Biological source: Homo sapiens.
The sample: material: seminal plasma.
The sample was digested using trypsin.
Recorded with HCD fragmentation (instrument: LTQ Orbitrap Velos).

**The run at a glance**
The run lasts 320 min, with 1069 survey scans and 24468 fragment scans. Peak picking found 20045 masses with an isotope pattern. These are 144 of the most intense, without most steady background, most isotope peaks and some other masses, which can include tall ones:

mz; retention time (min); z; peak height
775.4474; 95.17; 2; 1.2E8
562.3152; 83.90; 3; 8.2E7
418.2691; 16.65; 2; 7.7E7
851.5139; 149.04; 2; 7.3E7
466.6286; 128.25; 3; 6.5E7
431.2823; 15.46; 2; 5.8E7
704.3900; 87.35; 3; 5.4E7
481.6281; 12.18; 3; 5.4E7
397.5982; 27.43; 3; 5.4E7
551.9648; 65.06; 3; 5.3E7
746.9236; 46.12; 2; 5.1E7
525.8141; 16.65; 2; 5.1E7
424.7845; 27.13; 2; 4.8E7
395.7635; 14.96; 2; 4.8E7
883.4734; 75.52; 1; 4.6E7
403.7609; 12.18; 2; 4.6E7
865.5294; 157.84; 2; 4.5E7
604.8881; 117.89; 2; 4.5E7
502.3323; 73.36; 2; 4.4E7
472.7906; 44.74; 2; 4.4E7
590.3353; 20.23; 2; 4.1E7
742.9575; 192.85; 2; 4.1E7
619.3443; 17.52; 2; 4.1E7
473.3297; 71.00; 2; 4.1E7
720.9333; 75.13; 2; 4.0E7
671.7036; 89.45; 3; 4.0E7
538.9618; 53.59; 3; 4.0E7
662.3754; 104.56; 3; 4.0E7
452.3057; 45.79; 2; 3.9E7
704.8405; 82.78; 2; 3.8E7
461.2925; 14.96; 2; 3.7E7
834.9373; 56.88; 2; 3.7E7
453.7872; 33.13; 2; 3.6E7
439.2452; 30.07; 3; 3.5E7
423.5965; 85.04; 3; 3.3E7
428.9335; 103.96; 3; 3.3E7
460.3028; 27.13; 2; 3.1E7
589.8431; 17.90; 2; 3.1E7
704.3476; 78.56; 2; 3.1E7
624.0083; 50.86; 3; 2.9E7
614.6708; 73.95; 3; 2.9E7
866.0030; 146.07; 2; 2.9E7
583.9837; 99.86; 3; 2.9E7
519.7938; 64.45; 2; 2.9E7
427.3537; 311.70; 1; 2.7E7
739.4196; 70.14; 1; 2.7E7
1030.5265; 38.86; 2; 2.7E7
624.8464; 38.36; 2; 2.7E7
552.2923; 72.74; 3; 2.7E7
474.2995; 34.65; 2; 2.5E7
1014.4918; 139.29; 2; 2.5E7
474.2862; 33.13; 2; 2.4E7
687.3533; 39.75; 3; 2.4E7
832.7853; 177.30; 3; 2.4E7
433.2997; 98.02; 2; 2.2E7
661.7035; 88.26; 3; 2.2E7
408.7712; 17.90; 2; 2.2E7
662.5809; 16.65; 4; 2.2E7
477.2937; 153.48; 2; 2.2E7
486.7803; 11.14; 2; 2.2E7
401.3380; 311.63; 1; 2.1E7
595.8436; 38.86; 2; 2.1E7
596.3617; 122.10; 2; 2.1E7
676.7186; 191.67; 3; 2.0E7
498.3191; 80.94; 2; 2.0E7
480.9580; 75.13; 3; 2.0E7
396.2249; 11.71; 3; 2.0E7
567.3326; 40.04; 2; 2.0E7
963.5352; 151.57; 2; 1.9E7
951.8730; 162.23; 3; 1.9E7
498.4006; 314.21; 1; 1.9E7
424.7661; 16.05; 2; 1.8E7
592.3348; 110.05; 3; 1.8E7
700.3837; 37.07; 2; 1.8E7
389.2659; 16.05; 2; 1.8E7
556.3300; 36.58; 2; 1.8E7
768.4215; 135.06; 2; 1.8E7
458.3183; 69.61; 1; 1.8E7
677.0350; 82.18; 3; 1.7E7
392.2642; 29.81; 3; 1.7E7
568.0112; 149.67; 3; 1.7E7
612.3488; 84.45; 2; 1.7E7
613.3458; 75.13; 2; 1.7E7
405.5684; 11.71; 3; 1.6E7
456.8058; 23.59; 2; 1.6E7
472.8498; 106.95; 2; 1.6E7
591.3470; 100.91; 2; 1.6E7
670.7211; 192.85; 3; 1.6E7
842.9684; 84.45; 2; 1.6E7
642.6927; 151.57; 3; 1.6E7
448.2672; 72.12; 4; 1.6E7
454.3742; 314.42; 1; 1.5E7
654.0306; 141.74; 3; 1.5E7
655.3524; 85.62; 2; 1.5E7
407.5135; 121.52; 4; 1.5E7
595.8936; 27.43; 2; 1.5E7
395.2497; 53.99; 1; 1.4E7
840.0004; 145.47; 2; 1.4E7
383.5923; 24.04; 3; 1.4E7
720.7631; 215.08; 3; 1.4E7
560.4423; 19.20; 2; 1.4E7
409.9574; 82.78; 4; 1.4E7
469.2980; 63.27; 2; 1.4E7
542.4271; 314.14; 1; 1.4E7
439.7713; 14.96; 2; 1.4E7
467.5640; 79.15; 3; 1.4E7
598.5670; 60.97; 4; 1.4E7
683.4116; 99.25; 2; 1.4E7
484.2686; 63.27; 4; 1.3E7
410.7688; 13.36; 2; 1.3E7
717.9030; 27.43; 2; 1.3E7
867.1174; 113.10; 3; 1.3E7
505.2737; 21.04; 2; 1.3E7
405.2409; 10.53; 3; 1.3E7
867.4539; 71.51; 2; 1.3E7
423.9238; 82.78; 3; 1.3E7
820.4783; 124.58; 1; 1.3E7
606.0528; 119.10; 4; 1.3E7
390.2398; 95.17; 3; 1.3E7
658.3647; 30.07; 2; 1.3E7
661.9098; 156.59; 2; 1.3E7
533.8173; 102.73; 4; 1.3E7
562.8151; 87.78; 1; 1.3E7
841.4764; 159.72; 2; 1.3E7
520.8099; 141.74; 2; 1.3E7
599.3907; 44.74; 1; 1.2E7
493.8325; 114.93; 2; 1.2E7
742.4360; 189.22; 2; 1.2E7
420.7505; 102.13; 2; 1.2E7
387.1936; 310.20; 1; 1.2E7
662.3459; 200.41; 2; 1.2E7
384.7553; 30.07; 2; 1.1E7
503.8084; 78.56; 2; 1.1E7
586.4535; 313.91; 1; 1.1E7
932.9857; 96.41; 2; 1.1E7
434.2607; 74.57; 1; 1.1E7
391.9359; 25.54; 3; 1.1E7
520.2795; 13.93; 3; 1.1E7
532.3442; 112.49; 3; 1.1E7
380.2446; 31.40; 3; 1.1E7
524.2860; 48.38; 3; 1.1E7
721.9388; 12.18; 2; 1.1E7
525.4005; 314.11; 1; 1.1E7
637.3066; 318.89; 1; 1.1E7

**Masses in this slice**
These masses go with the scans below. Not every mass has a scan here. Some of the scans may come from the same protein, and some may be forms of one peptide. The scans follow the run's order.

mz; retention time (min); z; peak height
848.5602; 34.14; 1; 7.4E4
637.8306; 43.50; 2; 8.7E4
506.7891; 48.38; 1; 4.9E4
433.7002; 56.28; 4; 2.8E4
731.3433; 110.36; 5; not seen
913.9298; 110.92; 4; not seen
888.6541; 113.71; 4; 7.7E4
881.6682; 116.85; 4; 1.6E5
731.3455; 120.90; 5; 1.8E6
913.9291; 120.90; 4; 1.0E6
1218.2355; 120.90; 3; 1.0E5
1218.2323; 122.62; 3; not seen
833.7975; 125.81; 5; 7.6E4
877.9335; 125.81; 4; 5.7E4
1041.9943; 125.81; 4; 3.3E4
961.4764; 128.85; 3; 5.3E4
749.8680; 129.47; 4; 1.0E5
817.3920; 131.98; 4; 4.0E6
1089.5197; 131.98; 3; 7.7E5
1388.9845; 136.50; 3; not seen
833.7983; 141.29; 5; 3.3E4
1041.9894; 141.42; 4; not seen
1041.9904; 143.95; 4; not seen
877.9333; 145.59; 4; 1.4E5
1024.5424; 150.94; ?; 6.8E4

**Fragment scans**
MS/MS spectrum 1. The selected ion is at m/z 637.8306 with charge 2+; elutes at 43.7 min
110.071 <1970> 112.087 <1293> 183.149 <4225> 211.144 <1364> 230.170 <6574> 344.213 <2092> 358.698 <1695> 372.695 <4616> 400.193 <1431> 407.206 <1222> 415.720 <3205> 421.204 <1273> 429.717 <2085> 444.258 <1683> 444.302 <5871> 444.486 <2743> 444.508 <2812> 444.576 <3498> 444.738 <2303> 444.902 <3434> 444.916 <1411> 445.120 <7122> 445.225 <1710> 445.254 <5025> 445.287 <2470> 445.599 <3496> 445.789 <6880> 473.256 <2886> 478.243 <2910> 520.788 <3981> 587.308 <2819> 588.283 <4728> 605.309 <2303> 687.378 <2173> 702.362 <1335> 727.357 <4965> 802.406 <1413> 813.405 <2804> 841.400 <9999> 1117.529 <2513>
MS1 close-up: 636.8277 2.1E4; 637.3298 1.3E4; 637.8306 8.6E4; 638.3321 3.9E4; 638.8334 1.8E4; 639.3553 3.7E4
Ranking:
1) (+229.16)-NEDRNPIST (prob. 99%)
Labelled peaks: 112.09 imm R-NH3, 230.17 intact tag, 344.21 b1, 372.70 b4++, 421.20 b5-NH3++, 429.72 b5++, 473.26 b2, 478.24 b6++, 588.28 b3, 687.38 y6, 727.36 b4-NH3, 802.41 y7, 841.40 b5-NH3

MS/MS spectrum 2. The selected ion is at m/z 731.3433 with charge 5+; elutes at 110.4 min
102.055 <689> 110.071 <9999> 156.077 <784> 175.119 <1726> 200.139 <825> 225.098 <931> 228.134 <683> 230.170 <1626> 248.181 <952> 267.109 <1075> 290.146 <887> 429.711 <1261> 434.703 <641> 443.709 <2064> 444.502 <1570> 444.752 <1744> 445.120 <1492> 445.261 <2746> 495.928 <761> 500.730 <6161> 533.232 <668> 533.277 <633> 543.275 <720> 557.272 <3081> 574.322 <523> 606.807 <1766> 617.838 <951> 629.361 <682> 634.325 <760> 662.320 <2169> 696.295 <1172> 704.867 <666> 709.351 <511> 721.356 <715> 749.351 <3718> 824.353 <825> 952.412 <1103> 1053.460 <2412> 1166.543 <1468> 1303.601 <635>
Ranking:
1) (+229.16)-ESSESHNIVITEHEVAQDDHLTQQYNEDR (prob. 99%)
Labelled peaks: 102.06 imm E, 110.07 imm H, 175.12 y1, 200.14 int. NI-CO, 225.10 int. SH, 228.13 int. NI, 230.17 intact tag, 267.11 int. EH, 290.15 y2, 434.70 b6-H2O++, 443.71 b6++, 500.73 b7++, 533.23 y4, 533.28 b3, 557.27 b8++, 606.81 b9++, 634.33 a4, 662.32 b4, 696.30 y5, 704.87 b11-H2O++, 721.36 a5, 749.35 b5, 824.35 y6, 952.41 y7, 1053.46 y8, 1166.54 y9, 1303.60 y10

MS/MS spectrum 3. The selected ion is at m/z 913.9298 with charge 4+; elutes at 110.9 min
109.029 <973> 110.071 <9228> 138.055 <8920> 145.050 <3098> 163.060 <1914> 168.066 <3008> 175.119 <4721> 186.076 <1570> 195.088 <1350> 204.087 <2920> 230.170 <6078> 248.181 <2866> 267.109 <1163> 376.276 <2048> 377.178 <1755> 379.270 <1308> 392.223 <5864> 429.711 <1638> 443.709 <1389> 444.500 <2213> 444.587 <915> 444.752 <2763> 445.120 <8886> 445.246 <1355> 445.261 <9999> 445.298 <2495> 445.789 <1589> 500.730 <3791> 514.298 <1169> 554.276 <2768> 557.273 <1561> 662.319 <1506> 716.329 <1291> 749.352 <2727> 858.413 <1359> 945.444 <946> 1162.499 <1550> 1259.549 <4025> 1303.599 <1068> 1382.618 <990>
The same neutral mass as scan 2, in a different charge state. Shared peaks include scan 2's b4, b5, b6++, b7++, b8++, y1 and y10.
Ranking:
1) (+229.16)-ESSESHNIVITEHEVAQDDHLTQQYNEDR (prob. 90%)
Labelled peaks: 110.07 imm H, 175.12 y1, 230.17 intact tag, 443.71 b6++, 500.73 b7++, 557.27 b8++, 662.32 b4, 749.35 b5, 1303.60 y10

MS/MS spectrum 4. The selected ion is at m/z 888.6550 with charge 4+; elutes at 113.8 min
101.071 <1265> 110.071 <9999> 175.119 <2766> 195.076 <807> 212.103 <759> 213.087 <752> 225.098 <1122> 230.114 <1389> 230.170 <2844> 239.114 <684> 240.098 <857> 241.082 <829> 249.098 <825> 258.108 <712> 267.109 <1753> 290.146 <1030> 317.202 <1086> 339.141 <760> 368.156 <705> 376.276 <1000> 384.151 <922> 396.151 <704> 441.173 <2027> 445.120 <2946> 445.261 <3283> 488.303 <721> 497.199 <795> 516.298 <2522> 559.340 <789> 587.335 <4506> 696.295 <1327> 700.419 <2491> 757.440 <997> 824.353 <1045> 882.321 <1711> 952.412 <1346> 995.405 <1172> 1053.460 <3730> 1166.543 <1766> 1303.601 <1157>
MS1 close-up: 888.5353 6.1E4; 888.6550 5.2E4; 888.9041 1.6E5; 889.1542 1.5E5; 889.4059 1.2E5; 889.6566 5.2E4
Against scan 2, the neutral mass is about 101.09 Da lighter. Shared peaks include scan 2's y1, y2, y5, y6, y7, y8, y9 and y10.
Ranking:
1) QESSESHNIVITEHEVAQDDHLTQQYNEDR (prob. 90%)
Labelled peaks: 101.07 a1, 110.07 imm H, 175.12 y1, 225.10 int. SH, 230.11 a2, 239.11 int. EH-CO, 240.10 b2-H2O, 241.08 b2-NH3, 249.10 int. EH-H2O, 258.11 b2, 267.11 int. EH, 290.15 y2, 339.14 int. SHN, 368.16 int. TEH, 384.15 b7-H2O++, 396.15 int. EHE, 441.17 b8-H2O++, 497.20 int. TEHE, 696.30 y5, 824.35 y6, 882.32 b8-NH3, 952.41 y7, 995.41 b9-NH3, 1053.46 y8, 1166.54 y9, 1303.60 y10

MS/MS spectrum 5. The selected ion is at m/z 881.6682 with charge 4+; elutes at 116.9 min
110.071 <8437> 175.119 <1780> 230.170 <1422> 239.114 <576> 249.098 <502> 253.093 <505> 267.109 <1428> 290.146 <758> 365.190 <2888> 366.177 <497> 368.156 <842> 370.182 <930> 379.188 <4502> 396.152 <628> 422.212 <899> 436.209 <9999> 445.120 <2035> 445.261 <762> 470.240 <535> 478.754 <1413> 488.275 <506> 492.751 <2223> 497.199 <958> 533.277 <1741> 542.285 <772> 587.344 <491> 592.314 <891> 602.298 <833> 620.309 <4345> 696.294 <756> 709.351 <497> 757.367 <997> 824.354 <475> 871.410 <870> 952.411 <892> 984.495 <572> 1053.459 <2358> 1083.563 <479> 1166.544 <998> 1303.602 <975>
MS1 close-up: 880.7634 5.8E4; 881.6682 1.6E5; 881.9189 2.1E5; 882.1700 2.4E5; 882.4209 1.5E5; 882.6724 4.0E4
Compared with scan 4, the neutral mass is about 27.95 Da lighter. Recurring here: that scan's y1, y2, y5, y6, y7, y8, y9 and y10.
Ranking:
1) (+229.16)-SSESHNIVITEHEVAQDDHLTQQYNEDR (prob. 99%)
Labelled peaks: 110.07 imm H, 175.12 y1, 230.17 intact tag, 239.11 int. EH-CO, 249.10 int. EH-H2O, 253.09 int. DH, 267.11 int. EH, 290.15 y2, 365.19 int. HNI, 366.18 int. HEV, 368.16 int. TEH, 370.18 b5-H2O++, 379.19 b5++, 396.15 int. EHE, 436.21 b6++, 492.75 b7++, 497.20 int. TEHE, 533.28 b3, 542.29 b8++, 592.31 a4, 602.30 b4-H2O, 620.31 b4, 696.29 y5, 757.37 b5, 824.35 y6, 871.41 b6, 952.41 y7, 984.50 b7, 1053.46 y8, 1083.56 b8, 1166.54 y9, 1303.60 y10

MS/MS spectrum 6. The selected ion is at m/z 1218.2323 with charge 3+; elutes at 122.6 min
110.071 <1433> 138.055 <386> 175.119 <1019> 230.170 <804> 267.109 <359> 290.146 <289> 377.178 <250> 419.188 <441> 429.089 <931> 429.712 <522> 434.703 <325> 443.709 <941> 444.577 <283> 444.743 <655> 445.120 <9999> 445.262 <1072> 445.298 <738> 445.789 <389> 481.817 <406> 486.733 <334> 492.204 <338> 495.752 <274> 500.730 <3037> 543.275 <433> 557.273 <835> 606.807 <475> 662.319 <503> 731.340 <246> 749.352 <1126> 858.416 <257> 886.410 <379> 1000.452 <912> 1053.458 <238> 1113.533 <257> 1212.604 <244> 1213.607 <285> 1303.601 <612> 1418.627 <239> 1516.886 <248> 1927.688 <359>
Same neutral mass as scan 2, in a different charge state, but 12 min later. Recurring here: that scan's b6++, b7++, b8++, b9++, y1, y2, y8 and y10.
Ranking:
1) (+229.16)-ESSESHNIVITEHEVAQDDHLTQQYNEDR (prob. 90%)
Labelled peaks: 110.07 imm H, 175.12 y1, 230.17 intact tag, 267.11 int. EH, 290.15 y2, 419.19 y3, 434.70 b6-H2O++, 443.71 b6++, 500.73 b7++, 557.27 b8++, 606.81 b9++, 662.32 b4, 731.34 b5-H2O, 749.35 b5, 858.42 a6, 886.41 b6, 1000.45 b7, 1053.46 y8, 1113.53 b8, 1212.60 b9, 1213.61 b9 isotope, 1303.60 y10, 1418.63 y11

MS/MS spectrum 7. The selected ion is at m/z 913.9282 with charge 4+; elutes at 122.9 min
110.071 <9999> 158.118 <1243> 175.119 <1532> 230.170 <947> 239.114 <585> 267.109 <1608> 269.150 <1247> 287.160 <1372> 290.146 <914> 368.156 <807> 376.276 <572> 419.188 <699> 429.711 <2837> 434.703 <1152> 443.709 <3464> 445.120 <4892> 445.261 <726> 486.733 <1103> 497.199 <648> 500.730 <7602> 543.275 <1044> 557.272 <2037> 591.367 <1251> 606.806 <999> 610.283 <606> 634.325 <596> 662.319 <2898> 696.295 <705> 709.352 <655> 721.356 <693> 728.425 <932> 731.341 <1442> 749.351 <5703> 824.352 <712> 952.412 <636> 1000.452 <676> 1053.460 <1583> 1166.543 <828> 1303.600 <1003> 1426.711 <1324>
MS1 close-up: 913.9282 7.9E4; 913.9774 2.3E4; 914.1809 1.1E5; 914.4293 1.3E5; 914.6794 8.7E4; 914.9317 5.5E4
Same neutral mass as scan 2, at another charge, but 13 min later. Shared peaks include that scan's y1, y2, y5, y6, y7, y8, y9 and y10.
Ranking:
1) (+229.16)-ESSESHNIVITEHEVAQDDHLTQQYNEDR (prob. 99%)
Labelled peaks: 110.07 imm H, 175.12 y1, 230.17 intact tag, 239.11 int. EH-CO, 267.11 int. EH, 290.15 y2, 368.16 int. TEH, 419.19 y3, 434.70 b6-H2O++, 443.71 b6++, 497.20 int. TEHE, 500.73 b7++, 557.27 b8++, 606.81 b9++, 634.33 a4, 662.32 b4, 696.30 y5, 721.36 a5, 731.34 b5-H2O, 749.35 b5, 824.35 y6, 952.41 y7, 1000.45 b7, 1053.46 y8, 1166.54 y9, 1303.60 y10

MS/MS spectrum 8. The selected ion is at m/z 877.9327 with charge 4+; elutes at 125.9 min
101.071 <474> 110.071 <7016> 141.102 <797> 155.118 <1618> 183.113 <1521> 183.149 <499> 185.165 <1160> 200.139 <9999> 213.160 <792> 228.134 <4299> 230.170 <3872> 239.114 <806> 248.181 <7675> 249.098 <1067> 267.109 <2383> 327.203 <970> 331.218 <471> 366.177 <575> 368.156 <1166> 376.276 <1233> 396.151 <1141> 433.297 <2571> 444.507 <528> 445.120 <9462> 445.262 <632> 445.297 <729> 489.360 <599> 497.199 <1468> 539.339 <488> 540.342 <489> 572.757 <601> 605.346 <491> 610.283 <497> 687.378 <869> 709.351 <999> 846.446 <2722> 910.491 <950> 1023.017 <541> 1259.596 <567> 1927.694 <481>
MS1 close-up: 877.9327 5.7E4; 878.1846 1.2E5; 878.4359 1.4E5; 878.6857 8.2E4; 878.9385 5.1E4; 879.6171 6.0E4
Ranking:
1) (+229.16)-NIVITEHEVAQDDHLTQQYNEDRNPIST (prob. 60%)
Labelled peaks: 101.07 imm Q, 110.07 imm H, 230.17 intact tag, 539.34 b3-NH3, 687.38 y6, 1023.02 b16++

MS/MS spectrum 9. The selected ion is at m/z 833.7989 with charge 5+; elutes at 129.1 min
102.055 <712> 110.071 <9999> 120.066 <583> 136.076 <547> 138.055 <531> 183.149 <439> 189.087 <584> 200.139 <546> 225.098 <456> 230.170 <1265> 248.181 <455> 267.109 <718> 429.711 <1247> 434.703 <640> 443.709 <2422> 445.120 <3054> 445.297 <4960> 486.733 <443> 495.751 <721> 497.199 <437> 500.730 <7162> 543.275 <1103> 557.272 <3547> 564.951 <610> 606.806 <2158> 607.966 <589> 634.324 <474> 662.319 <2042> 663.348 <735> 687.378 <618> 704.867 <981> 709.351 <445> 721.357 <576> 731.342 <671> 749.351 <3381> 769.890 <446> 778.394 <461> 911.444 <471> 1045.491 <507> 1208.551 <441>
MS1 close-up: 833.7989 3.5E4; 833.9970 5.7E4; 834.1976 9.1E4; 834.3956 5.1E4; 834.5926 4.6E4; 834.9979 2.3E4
Against scan 3, this peptide measures about 512.27 Da heavier. Recurring here: that scan's b4, b5, b6++, b7++ and b8++. Moved by the same mass: that scan's y1 to 687.38 (y6 here).
Ranking:
1) (+229.16)-ESSESHNIVITEHEVAQDDHLTQQYNEDRNPIST (prob. 90%)
Labelled peaks: 102.06 y1-H2O, 110.07 imm H, 120.07 y1, 136.08 imm Y, 189.09 y2-H2O, 225.10 int. SH, 230.17 intact tag, 267.11 int. EH, 434.70 b6-H2O++, 443.71 b6++, 497.20 int. TEHE, 500.73 b7++, 557.27 b8++, 564.95 b13+++, 606.81 b9++, 607.97 b14+++, 634.32 a4, 662.32 b4, 663.35 b10++, 687.38 y6, 704.87 b11-H2O++, 721.36 a5, 731.34 b5-H2O, 749.35 b5, 778.39 b12++, 911.44 b14++, 1045.49 y9, 1208.55 y10

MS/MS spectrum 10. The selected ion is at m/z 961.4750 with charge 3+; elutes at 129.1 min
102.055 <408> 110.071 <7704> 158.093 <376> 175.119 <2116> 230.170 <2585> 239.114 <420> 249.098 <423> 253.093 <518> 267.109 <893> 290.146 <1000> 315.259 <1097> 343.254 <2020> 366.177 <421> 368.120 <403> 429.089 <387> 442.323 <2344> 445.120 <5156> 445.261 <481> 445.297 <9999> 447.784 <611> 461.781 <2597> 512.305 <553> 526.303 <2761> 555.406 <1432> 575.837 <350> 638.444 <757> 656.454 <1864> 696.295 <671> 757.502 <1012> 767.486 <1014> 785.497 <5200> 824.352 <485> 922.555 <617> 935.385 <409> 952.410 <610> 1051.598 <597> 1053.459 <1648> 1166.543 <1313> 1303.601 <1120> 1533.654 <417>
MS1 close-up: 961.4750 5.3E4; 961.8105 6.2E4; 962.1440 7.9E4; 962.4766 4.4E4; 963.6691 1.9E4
Against scan 5, this peptide measures about 641.24 Da lighter. The peaks in common include that scan's y1, y2, y5, y6, y7, y8, y9 and y10. Shifted by that mass: scan 5's b7 to 343.25 (b1 here), b8 to 442.32 (b2 here).
Ranking:
1) (+229.16)-IVITEHEVAQDDHLTQQYNEDR (prob. 99%)
Labelled peaks: 102.06 imm E, 110.07 imm H, 158.09 y1-NH3, 175.12 y1, 230.17 intact tag, 239.11 int. EH-CO, 249.10 int. EH-H2O, 253.09 int. DH, 267.11 int. EH, 290.15 y2, 315.26 a1, 343.25 b1, 366.18 int. HEV, 368.12 int. DDH, 442.32 b2, 461.78 b6++, 526.30 b7++, 555.41 b3, 575.84 b8++, 638.44 b4-H2O, 656.45 b4, 696.30 y5, 757.50 a5, 767.49 b5-H2O, 785.50 b5, 824.35 y6, 922.56 b6, 935.39 y7-NH3, 952.41 y7, 1051.60 b7, 1053.46 y8, 1166.54 y9, 1303.60 y10, 1533.65 y12

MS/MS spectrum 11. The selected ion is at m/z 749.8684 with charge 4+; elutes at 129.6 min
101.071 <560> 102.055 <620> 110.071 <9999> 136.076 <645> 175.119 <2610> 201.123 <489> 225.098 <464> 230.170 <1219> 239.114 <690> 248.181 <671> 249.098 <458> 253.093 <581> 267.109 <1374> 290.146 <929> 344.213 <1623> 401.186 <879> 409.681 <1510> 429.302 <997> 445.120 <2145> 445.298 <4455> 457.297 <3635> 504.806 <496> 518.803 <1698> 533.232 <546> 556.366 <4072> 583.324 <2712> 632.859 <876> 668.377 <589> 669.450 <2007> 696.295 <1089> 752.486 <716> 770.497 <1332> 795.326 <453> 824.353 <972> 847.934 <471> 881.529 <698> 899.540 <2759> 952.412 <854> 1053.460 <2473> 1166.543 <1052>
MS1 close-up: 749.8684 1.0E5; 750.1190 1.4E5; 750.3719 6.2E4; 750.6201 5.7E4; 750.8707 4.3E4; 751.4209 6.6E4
Relative to scan 10, the neutral mass is about 114.04 Da heavier. Shared peaks include scan 10's y1, y2, y5, y6, y7, y8 and y9. Shifted by that mass: that scan's b1 to 457.30 (b2 here), b2 to 556.37 (b3 here), b3 to 669.45 (b4 here), b4 to 770.50 (b5 here), b5 to 899.54 (b6 here).
Ranking:
1) (+229.16)-NIVITEHEVAQDDHLTQQYNEDR (prob. 99%)
Labelled peaks: 101.07 imm Q, 102.06 imm E, 110.07 imm H, 136.08 imm Y, 175.12 y1, 225.10 int. DH-CO, 230.17 intact tag, 239.11 int. EH-CO, 249.10 int. EH-H2O, 253.09 int. DH, 267.11 int. EH, 290.15 y2, 344.21 b1, 429.30 a2, 457.30 b2, 518.80 b7++, 533.23 y4, 556.37 b3, 583.32 b8++, 632.86 b9++, 668.38 b10++, 669.45 b4, 696.30 y5, 752.49 b5-H2O, 770.50 b5, 824.35 y6, 881.53 b6-H2O, 899.54 b6, 952.41 y7, 1053.46 y8, 1166.54 y9

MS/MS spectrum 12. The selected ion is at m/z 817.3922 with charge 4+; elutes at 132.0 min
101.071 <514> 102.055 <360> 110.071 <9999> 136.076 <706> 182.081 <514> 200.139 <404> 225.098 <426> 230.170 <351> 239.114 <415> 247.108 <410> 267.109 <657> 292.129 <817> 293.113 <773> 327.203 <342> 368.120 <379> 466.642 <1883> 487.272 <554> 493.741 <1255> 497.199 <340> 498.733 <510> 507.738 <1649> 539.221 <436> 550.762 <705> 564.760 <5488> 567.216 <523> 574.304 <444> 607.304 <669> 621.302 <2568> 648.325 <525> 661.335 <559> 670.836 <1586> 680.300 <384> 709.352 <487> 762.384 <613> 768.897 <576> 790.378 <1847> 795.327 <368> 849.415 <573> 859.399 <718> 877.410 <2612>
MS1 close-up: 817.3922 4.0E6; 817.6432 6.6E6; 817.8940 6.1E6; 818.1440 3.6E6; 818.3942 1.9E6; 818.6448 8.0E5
Ranking:
1) (+229.16)-QESSESHNIVITEHEVAQDDHLTQQY (prob. 90%)
Labelled peaks: 101.07 imm Q, 102.06 imm E, 110.07 imm H, 136.08 imm Y, 182.08 y1, 225.10 int. SH, 230.17 intact tag, 239.11 int. EH-CO, 267.11 int. EH, 292.13 y2-H2O, 293.11 y2-NH3, 327.20 int. NIV, 368.12 int. DDH, 487.27 b2, 497.20 int. TEHE, 498.73 b7-H2O++, 507.74 b7++, 564.76 b8++, 574.30 b3, 621.30 b9++, 661.34 b4, 670.84 b10++, 762.38 a5, 768.90 b12-H2O++, 790.38 b5, 849.42 a6, 859.40 b6-H2O, 877.41 b6

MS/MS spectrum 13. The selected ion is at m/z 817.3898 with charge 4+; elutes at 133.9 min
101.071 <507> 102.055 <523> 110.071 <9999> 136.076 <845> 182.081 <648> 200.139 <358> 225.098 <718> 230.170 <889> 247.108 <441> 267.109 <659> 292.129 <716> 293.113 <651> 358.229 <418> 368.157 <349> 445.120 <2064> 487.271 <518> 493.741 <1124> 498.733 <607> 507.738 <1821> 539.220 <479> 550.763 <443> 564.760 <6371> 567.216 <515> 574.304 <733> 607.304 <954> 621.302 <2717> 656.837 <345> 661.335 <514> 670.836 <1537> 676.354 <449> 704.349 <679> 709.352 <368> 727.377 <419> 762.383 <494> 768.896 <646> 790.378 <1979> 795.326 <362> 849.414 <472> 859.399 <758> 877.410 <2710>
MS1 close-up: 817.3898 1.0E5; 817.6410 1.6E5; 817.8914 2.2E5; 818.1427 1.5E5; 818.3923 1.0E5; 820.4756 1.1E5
Same precursor as scan 12, but 2 min later. Shared peaks include scan 12's b4, b5, b6, b7++, b8++, b9++, b10++ and y1.
Ranking:
1) (+229.16)-QESSESHNIVITEHEVAQDDHLTQQY (prob. 90%)
Labelled peaks: 101.07 imm Q, 102.06 imm E, 110.07 imm H, 136.08 imm Y, 182.08 y1, 225.10 int. SH, 230.17 intact tag, 267.11 int. EH, 292.13 y2-H2O, 293.11 y2-NH3, 358.23 b1, 368.16 int. TEH, 487.27 b2, 498.73 b7-H2O++, 507.74 b7++, 564.76 b8++, 574.30 b3, 621.30 b9++, 661.34 b4, 670.84 b10++, 727.38 b11++, 762.38 a5, 768.90 b12-H2O++, 790.38 b5, 849.41 a6, 859.40 b6-H2O, 877.41 b6

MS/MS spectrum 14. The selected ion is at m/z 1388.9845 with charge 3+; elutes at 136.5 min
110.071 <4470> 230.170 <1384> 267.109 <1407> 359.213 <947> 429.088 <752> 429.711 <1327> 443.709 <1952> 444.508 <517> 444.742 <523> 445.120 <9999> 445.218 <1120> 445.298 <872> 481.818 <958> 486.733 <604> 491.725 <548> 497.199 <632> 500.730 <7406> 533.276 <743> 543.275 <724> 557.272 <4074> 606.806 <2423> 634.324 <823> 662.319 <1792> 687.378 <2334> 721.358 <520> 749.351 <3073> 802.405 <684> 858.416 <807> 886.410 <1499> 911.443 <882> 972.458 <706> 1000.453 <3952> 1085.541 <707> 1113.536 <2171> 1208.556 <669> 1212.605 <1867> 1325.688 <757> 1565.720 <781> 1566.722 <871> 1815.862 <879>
Same neutral mass as scan 9, in a different charge state, but 7 min later. Shared peaks include that scan's b5, b6++, b7++, b8++, b9++, b14++, y6 and y10.
Ranking:
1) (+229.16)-ESSESHNIVITEHEVAQDDHLTQQYNEDRNPIST (prob. 90%)
Labelled peaks: 110.07 imm H, 230.17 intact tag, 267.11 int. EH, 359.21 b1, 443.71 b6++, 491.73 b7-H2O++, 497.20 int. TEHE, 500.73 b7++, 533.28 b3, 557.27 b8++, 606.81 b9++, 634.32 a4, 662.32 b4, 687.38 y6, 721.36 a5, 749.35 b5, 802.41 y7, 858.42 a6, 886.41 b6, 911.44 b14++, 972.46 a7, 1000.45 b7, 1085.54 a8, 1113.54 b8, 1208.56 y10, 1212.61 b9, 1325.69 b10, 1565.72 y13, 1566.72 y13 isotope, 1815.86 y15

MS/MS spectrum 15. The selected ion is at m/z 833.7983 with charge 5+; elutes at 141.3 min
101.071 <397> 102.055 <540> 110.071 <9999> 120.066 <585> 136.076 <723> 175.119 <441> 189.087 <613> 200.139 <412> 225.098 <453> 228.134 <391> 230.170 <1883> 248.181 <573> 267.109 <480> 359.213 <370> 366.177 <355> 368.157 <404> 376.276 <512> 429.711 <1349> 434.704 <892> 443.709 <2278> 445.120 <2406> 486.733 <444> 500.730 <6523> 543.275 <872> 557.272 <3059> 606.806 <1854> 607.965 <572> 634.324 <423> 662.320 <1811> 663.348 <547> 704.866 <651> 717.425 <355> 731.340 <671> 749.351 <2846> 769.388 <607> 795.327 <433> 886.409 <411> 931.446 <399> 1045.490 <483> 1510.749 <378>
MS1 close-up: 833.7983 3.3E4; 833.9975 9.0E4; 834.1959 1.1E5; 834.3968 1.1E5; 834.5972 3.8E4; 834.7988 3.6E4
The same precursor as scan 9, but 12 min later. Shared peaks include scan 9's b6++, b7++, b8++, b9++, b10++, b14+++, y1 and y9.
Ranking:
1) (+229.16)-ESSESHNIVITEHEVAQDDHLTQQYNEDRNPIST (prob. 90%)
Labelled peaks: 101.07 imm Q, 102.06 y1-H2O, 110.07 imm H, 120.07 y1, 136.08 imm Y, 189.09 y2-H2O, 200.14 int. NI-CO, 225.10 int. SH, 228.13 int. NI, 230.17 intact tag, 267.11 int. EH, 359.21 b1, 366.18 int. HEV, 368.16 int. TEH, 434.70 b6-H2O++, 443.71 b6++, 500.73 b7++, 557.27 b8++, 606.81 b9++, 607.97 b14+++, 634.32 a4, 662.32 b4, 663.35 b10++, 704.87 b11-H2O++, 731.34 b5-H2O, 749.35 b5, 769.39 b12-H2O++, 886.41 b6, 931.45 y8, 1045.49 y9

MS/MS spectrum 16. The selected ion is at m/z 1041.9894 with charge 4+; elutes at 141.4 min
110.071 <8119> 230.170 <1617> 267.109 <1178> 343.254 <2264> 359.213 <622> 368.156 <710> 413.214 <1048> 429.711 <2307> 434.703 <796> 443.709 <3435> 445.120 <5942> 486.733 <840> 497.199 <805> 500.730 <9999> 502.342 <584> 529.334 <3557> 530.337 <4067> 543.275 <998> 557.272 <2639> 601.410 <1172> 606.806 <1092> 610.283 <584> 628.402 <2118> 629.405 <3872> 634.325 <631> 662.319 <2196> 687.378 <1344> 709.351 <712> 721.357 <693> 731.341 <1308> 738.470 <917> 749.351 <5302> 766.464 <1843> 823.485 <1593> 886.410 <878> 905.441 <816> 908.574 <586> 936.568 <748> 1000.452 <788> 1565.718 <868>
The same neutral mass as scan 14, in a different charge state, but 5 min later. Recurring here: that scan's b6, b6++, b7, b7++, b8++, b9++, y6 and y13.
Ranking:
1) (+229.16)-ESSESHNIVITEHEVAQDDHLTQQYNEDRNPIST (prob. 90%)
Labelled peaks: 110.07 imm H, 230.17 intact tag, 267.11 int. EH, 359.21 b1, 368.16 int. TEH, 434.70 b6-H2O++, 443.71 b6++, 497.20 int. TEHE, 500.73 b7++, 557.27 b8++, 606.81 b9++, 634.33 a4, 662.32 b4, 687.38 y6, 721.36 a5, 731.34 b5-H2O, 749.35 b5, 886.41 b6, 1000.45 b7, 1565.72 y13

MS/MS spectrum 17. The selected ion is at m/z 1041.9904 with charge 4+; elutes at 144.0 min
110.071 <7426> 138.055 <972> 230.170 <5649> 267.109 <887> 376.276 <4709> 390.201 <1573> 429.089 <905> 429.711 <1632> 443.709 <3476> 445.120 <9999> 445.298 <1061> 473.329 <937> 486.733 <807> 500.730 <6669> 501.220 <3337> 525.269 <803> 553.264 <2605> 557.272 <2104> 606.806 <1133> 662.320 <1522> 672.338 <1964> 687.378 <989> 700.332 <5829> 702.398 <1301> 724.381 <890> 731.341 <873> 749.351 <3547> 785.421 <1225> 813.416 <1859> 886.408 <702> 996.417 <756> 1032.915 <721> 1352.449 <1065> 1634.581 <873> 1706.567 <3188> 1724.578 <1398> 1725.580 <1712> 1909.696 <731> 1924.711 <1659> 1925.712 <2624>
The same neutral mass as scan 14, in a different charge state, but 7 min later. Recurring here: that scan's b4, b5, b6, b6++, b7++, b8++, b9++ and y6.
Ranking:
1) (+229.16)-ESSESHNIVITEHEVAQDDHLTQQYNEDRNPIST (prob. 60%)
Labelled peaks: 110.07 imm H, 230.17 intact tag, 443.71 b6++, 500.73 b7++, 557.27 b8++, 606.81 b9++, 662.32 b4, 687.38 y6, 731.34 b5-H2O, 749.35 b5, 886.41 b6

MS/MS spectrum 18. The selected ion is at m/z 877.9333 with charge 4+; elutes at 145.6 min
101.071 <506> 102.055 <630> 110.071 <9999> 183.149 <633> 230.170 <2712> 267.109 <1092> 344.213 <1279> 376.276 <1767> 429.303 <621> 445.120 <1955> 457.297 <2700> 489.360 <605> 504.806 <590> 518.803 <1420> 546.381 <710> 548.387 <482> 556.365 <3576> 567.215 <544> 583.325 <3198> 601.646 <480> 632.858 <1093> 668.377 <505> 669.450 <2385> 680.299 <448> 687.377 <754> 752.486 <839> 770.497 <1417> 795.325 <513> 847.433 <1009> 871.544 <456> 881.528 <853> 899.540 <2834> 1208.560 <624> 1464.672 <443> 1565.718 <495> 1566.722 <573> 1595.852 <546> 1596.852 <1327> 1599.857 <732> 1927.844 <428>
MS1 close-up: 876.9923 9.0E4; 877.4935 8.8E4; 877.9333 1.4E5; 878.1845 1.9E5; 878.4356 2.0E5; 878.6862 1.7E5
Relative to scan 11, this peptide measures about 512.26 Da heavier. The peaks in common include that scan's b3, b4, b5, b6, b7++, b8++, b9++ and b10++. Shifted by that mass: scan 11's y1 to 687.38 (y6 here), y5 to 1208.56 (y10 here), y7 to 1464.67 (y12 here), y8 to 1565.72 (y13 here).
Ranking:
1) (+229.16)-NIVITEHEVAQDDHLTQQYNEDRNPIST (prob. 99%)
Labelled peaks: 101.07 imm Q, 102.06 y1-H2O, 110.07 imm H, 230.17 intact tag, 267.11 int. EH, 344.21 b1, 429.30 a2, 457.30 b2, 518.80 b7++, 556.37 b3, 583.33 b8++, 632.86 b9++, 668.38 b10++, 669.45 b4, 687.38 y6, 752.49 b5-H2O, 770.50 b5, 847.43 b13++, 871.54 a6, 881.53 b6-H2O, 899.54 b6, 1208.56 y10, 1464.67 y12, 1565.72 y13, 1566.72 y13 isotope

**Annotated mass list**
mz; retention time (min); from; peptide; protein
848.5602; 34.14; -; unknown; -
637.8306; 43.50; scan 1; (+229.16)-NEDRNPIST; SEMG2
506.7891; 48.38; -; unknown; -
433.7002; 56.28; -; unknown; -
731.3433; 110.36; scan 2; (+229.16)-ESSESHNIVITEHEVAQDDHLTQQYNEDR; SEMG2
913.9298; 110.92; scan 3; (+229.16)-ESSESHNIVITEHEVAQDDHLTQQYNEDR; SEMG2
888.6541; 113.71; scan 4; QESSESHNIVITEHEVAQDDHLTQQYNEDR; SEMG2
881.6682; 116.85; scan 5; (+229.16)-SSESHNIVITEHEVAQDDHLTQQYNEDR; SEMG2
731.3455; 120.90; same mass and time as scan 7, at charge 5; (+229.16)-ESSESHNIVITEHEVAQDDHLTQQYNEDR; SEMG2
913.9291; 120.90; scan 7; (+229.16)-ESSESHNIVITEHEVAQDDHLTQQYNEDR; SEMG2
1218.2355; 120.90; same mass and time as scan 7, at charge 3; (+229.16)-ESSESHNIVITEHEVAQDDHLTQQYNEDR; SEMG2
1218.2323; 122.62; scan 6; (+229.16)-ESSESHNIVITEHEVAQDDHLTQQYNEDR; SEMG2
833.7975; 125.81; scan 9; (+229.16)-ESSESHNIVITEHEVAQDDHLTQQYNEDRNPIST; SEMG2
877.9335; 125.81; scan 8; (+229.16)-NIVITEHEVAQDDHLTQQYNEDRNPIST (uncertain); SEMG2, if the peptide is right
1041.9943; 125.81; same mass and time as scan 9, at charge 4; (+229.16)-ESSESHNIVITEHEVAQDDHLTQQYNEDRNPIST; SEMG2
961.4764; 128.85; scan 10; (+229.16)-IVITEHEVAQDDHLTQQYNEDR; SEMG2
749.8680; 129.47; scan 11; (+229.16)-NIVITEHEVAQDDHLTQQYNEDR; SEMG2
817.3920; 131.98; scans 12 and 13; (+229.16)-QESSESHNIVITEHEVAQDDHLTQQY; SEMG2
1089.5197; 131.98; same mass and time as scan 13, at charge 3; (+229.16)-QESSESHNIVITEHEVAQDDHLTQQY; SEMG2
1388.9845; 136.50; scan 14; (+229.16)-ESSESHNIVITEHEVAQDDHLTQQYNEDRNPIST; SEMG2
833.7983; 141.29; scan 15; (+229.16)-ESSESHNIVITEHEVAQDDHLTQQYNEDRNPIST; SEMG2
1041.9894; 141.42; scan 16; (+229.16)-ESSESHNIVITEHEVAQDDHLTQQYNEDRNPIST; SEMG2
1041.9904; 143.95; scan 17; (+229.16)-ESSESHNIVITEHEVAQDDHLTQQYNEDRNPIST (uncertain); SEMG2, if the peptide is right
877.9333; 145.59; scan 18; (+229.16)-NIVITEHEVAQDDHLTQQYNEDRNPIST; SEMG2
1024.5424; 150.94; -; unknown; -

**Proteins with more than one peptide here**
- Scans 1, 2, 3, 4, 5, 6, 7, 9, 10, 11, 12, 13, 14, 15, 16 and 18: 9 peptides of Semenogelin-2 (SEMG2, Q02383). These scans cover residues 548-582 of its 582 residues. Scans 8 and 17 may belong here too.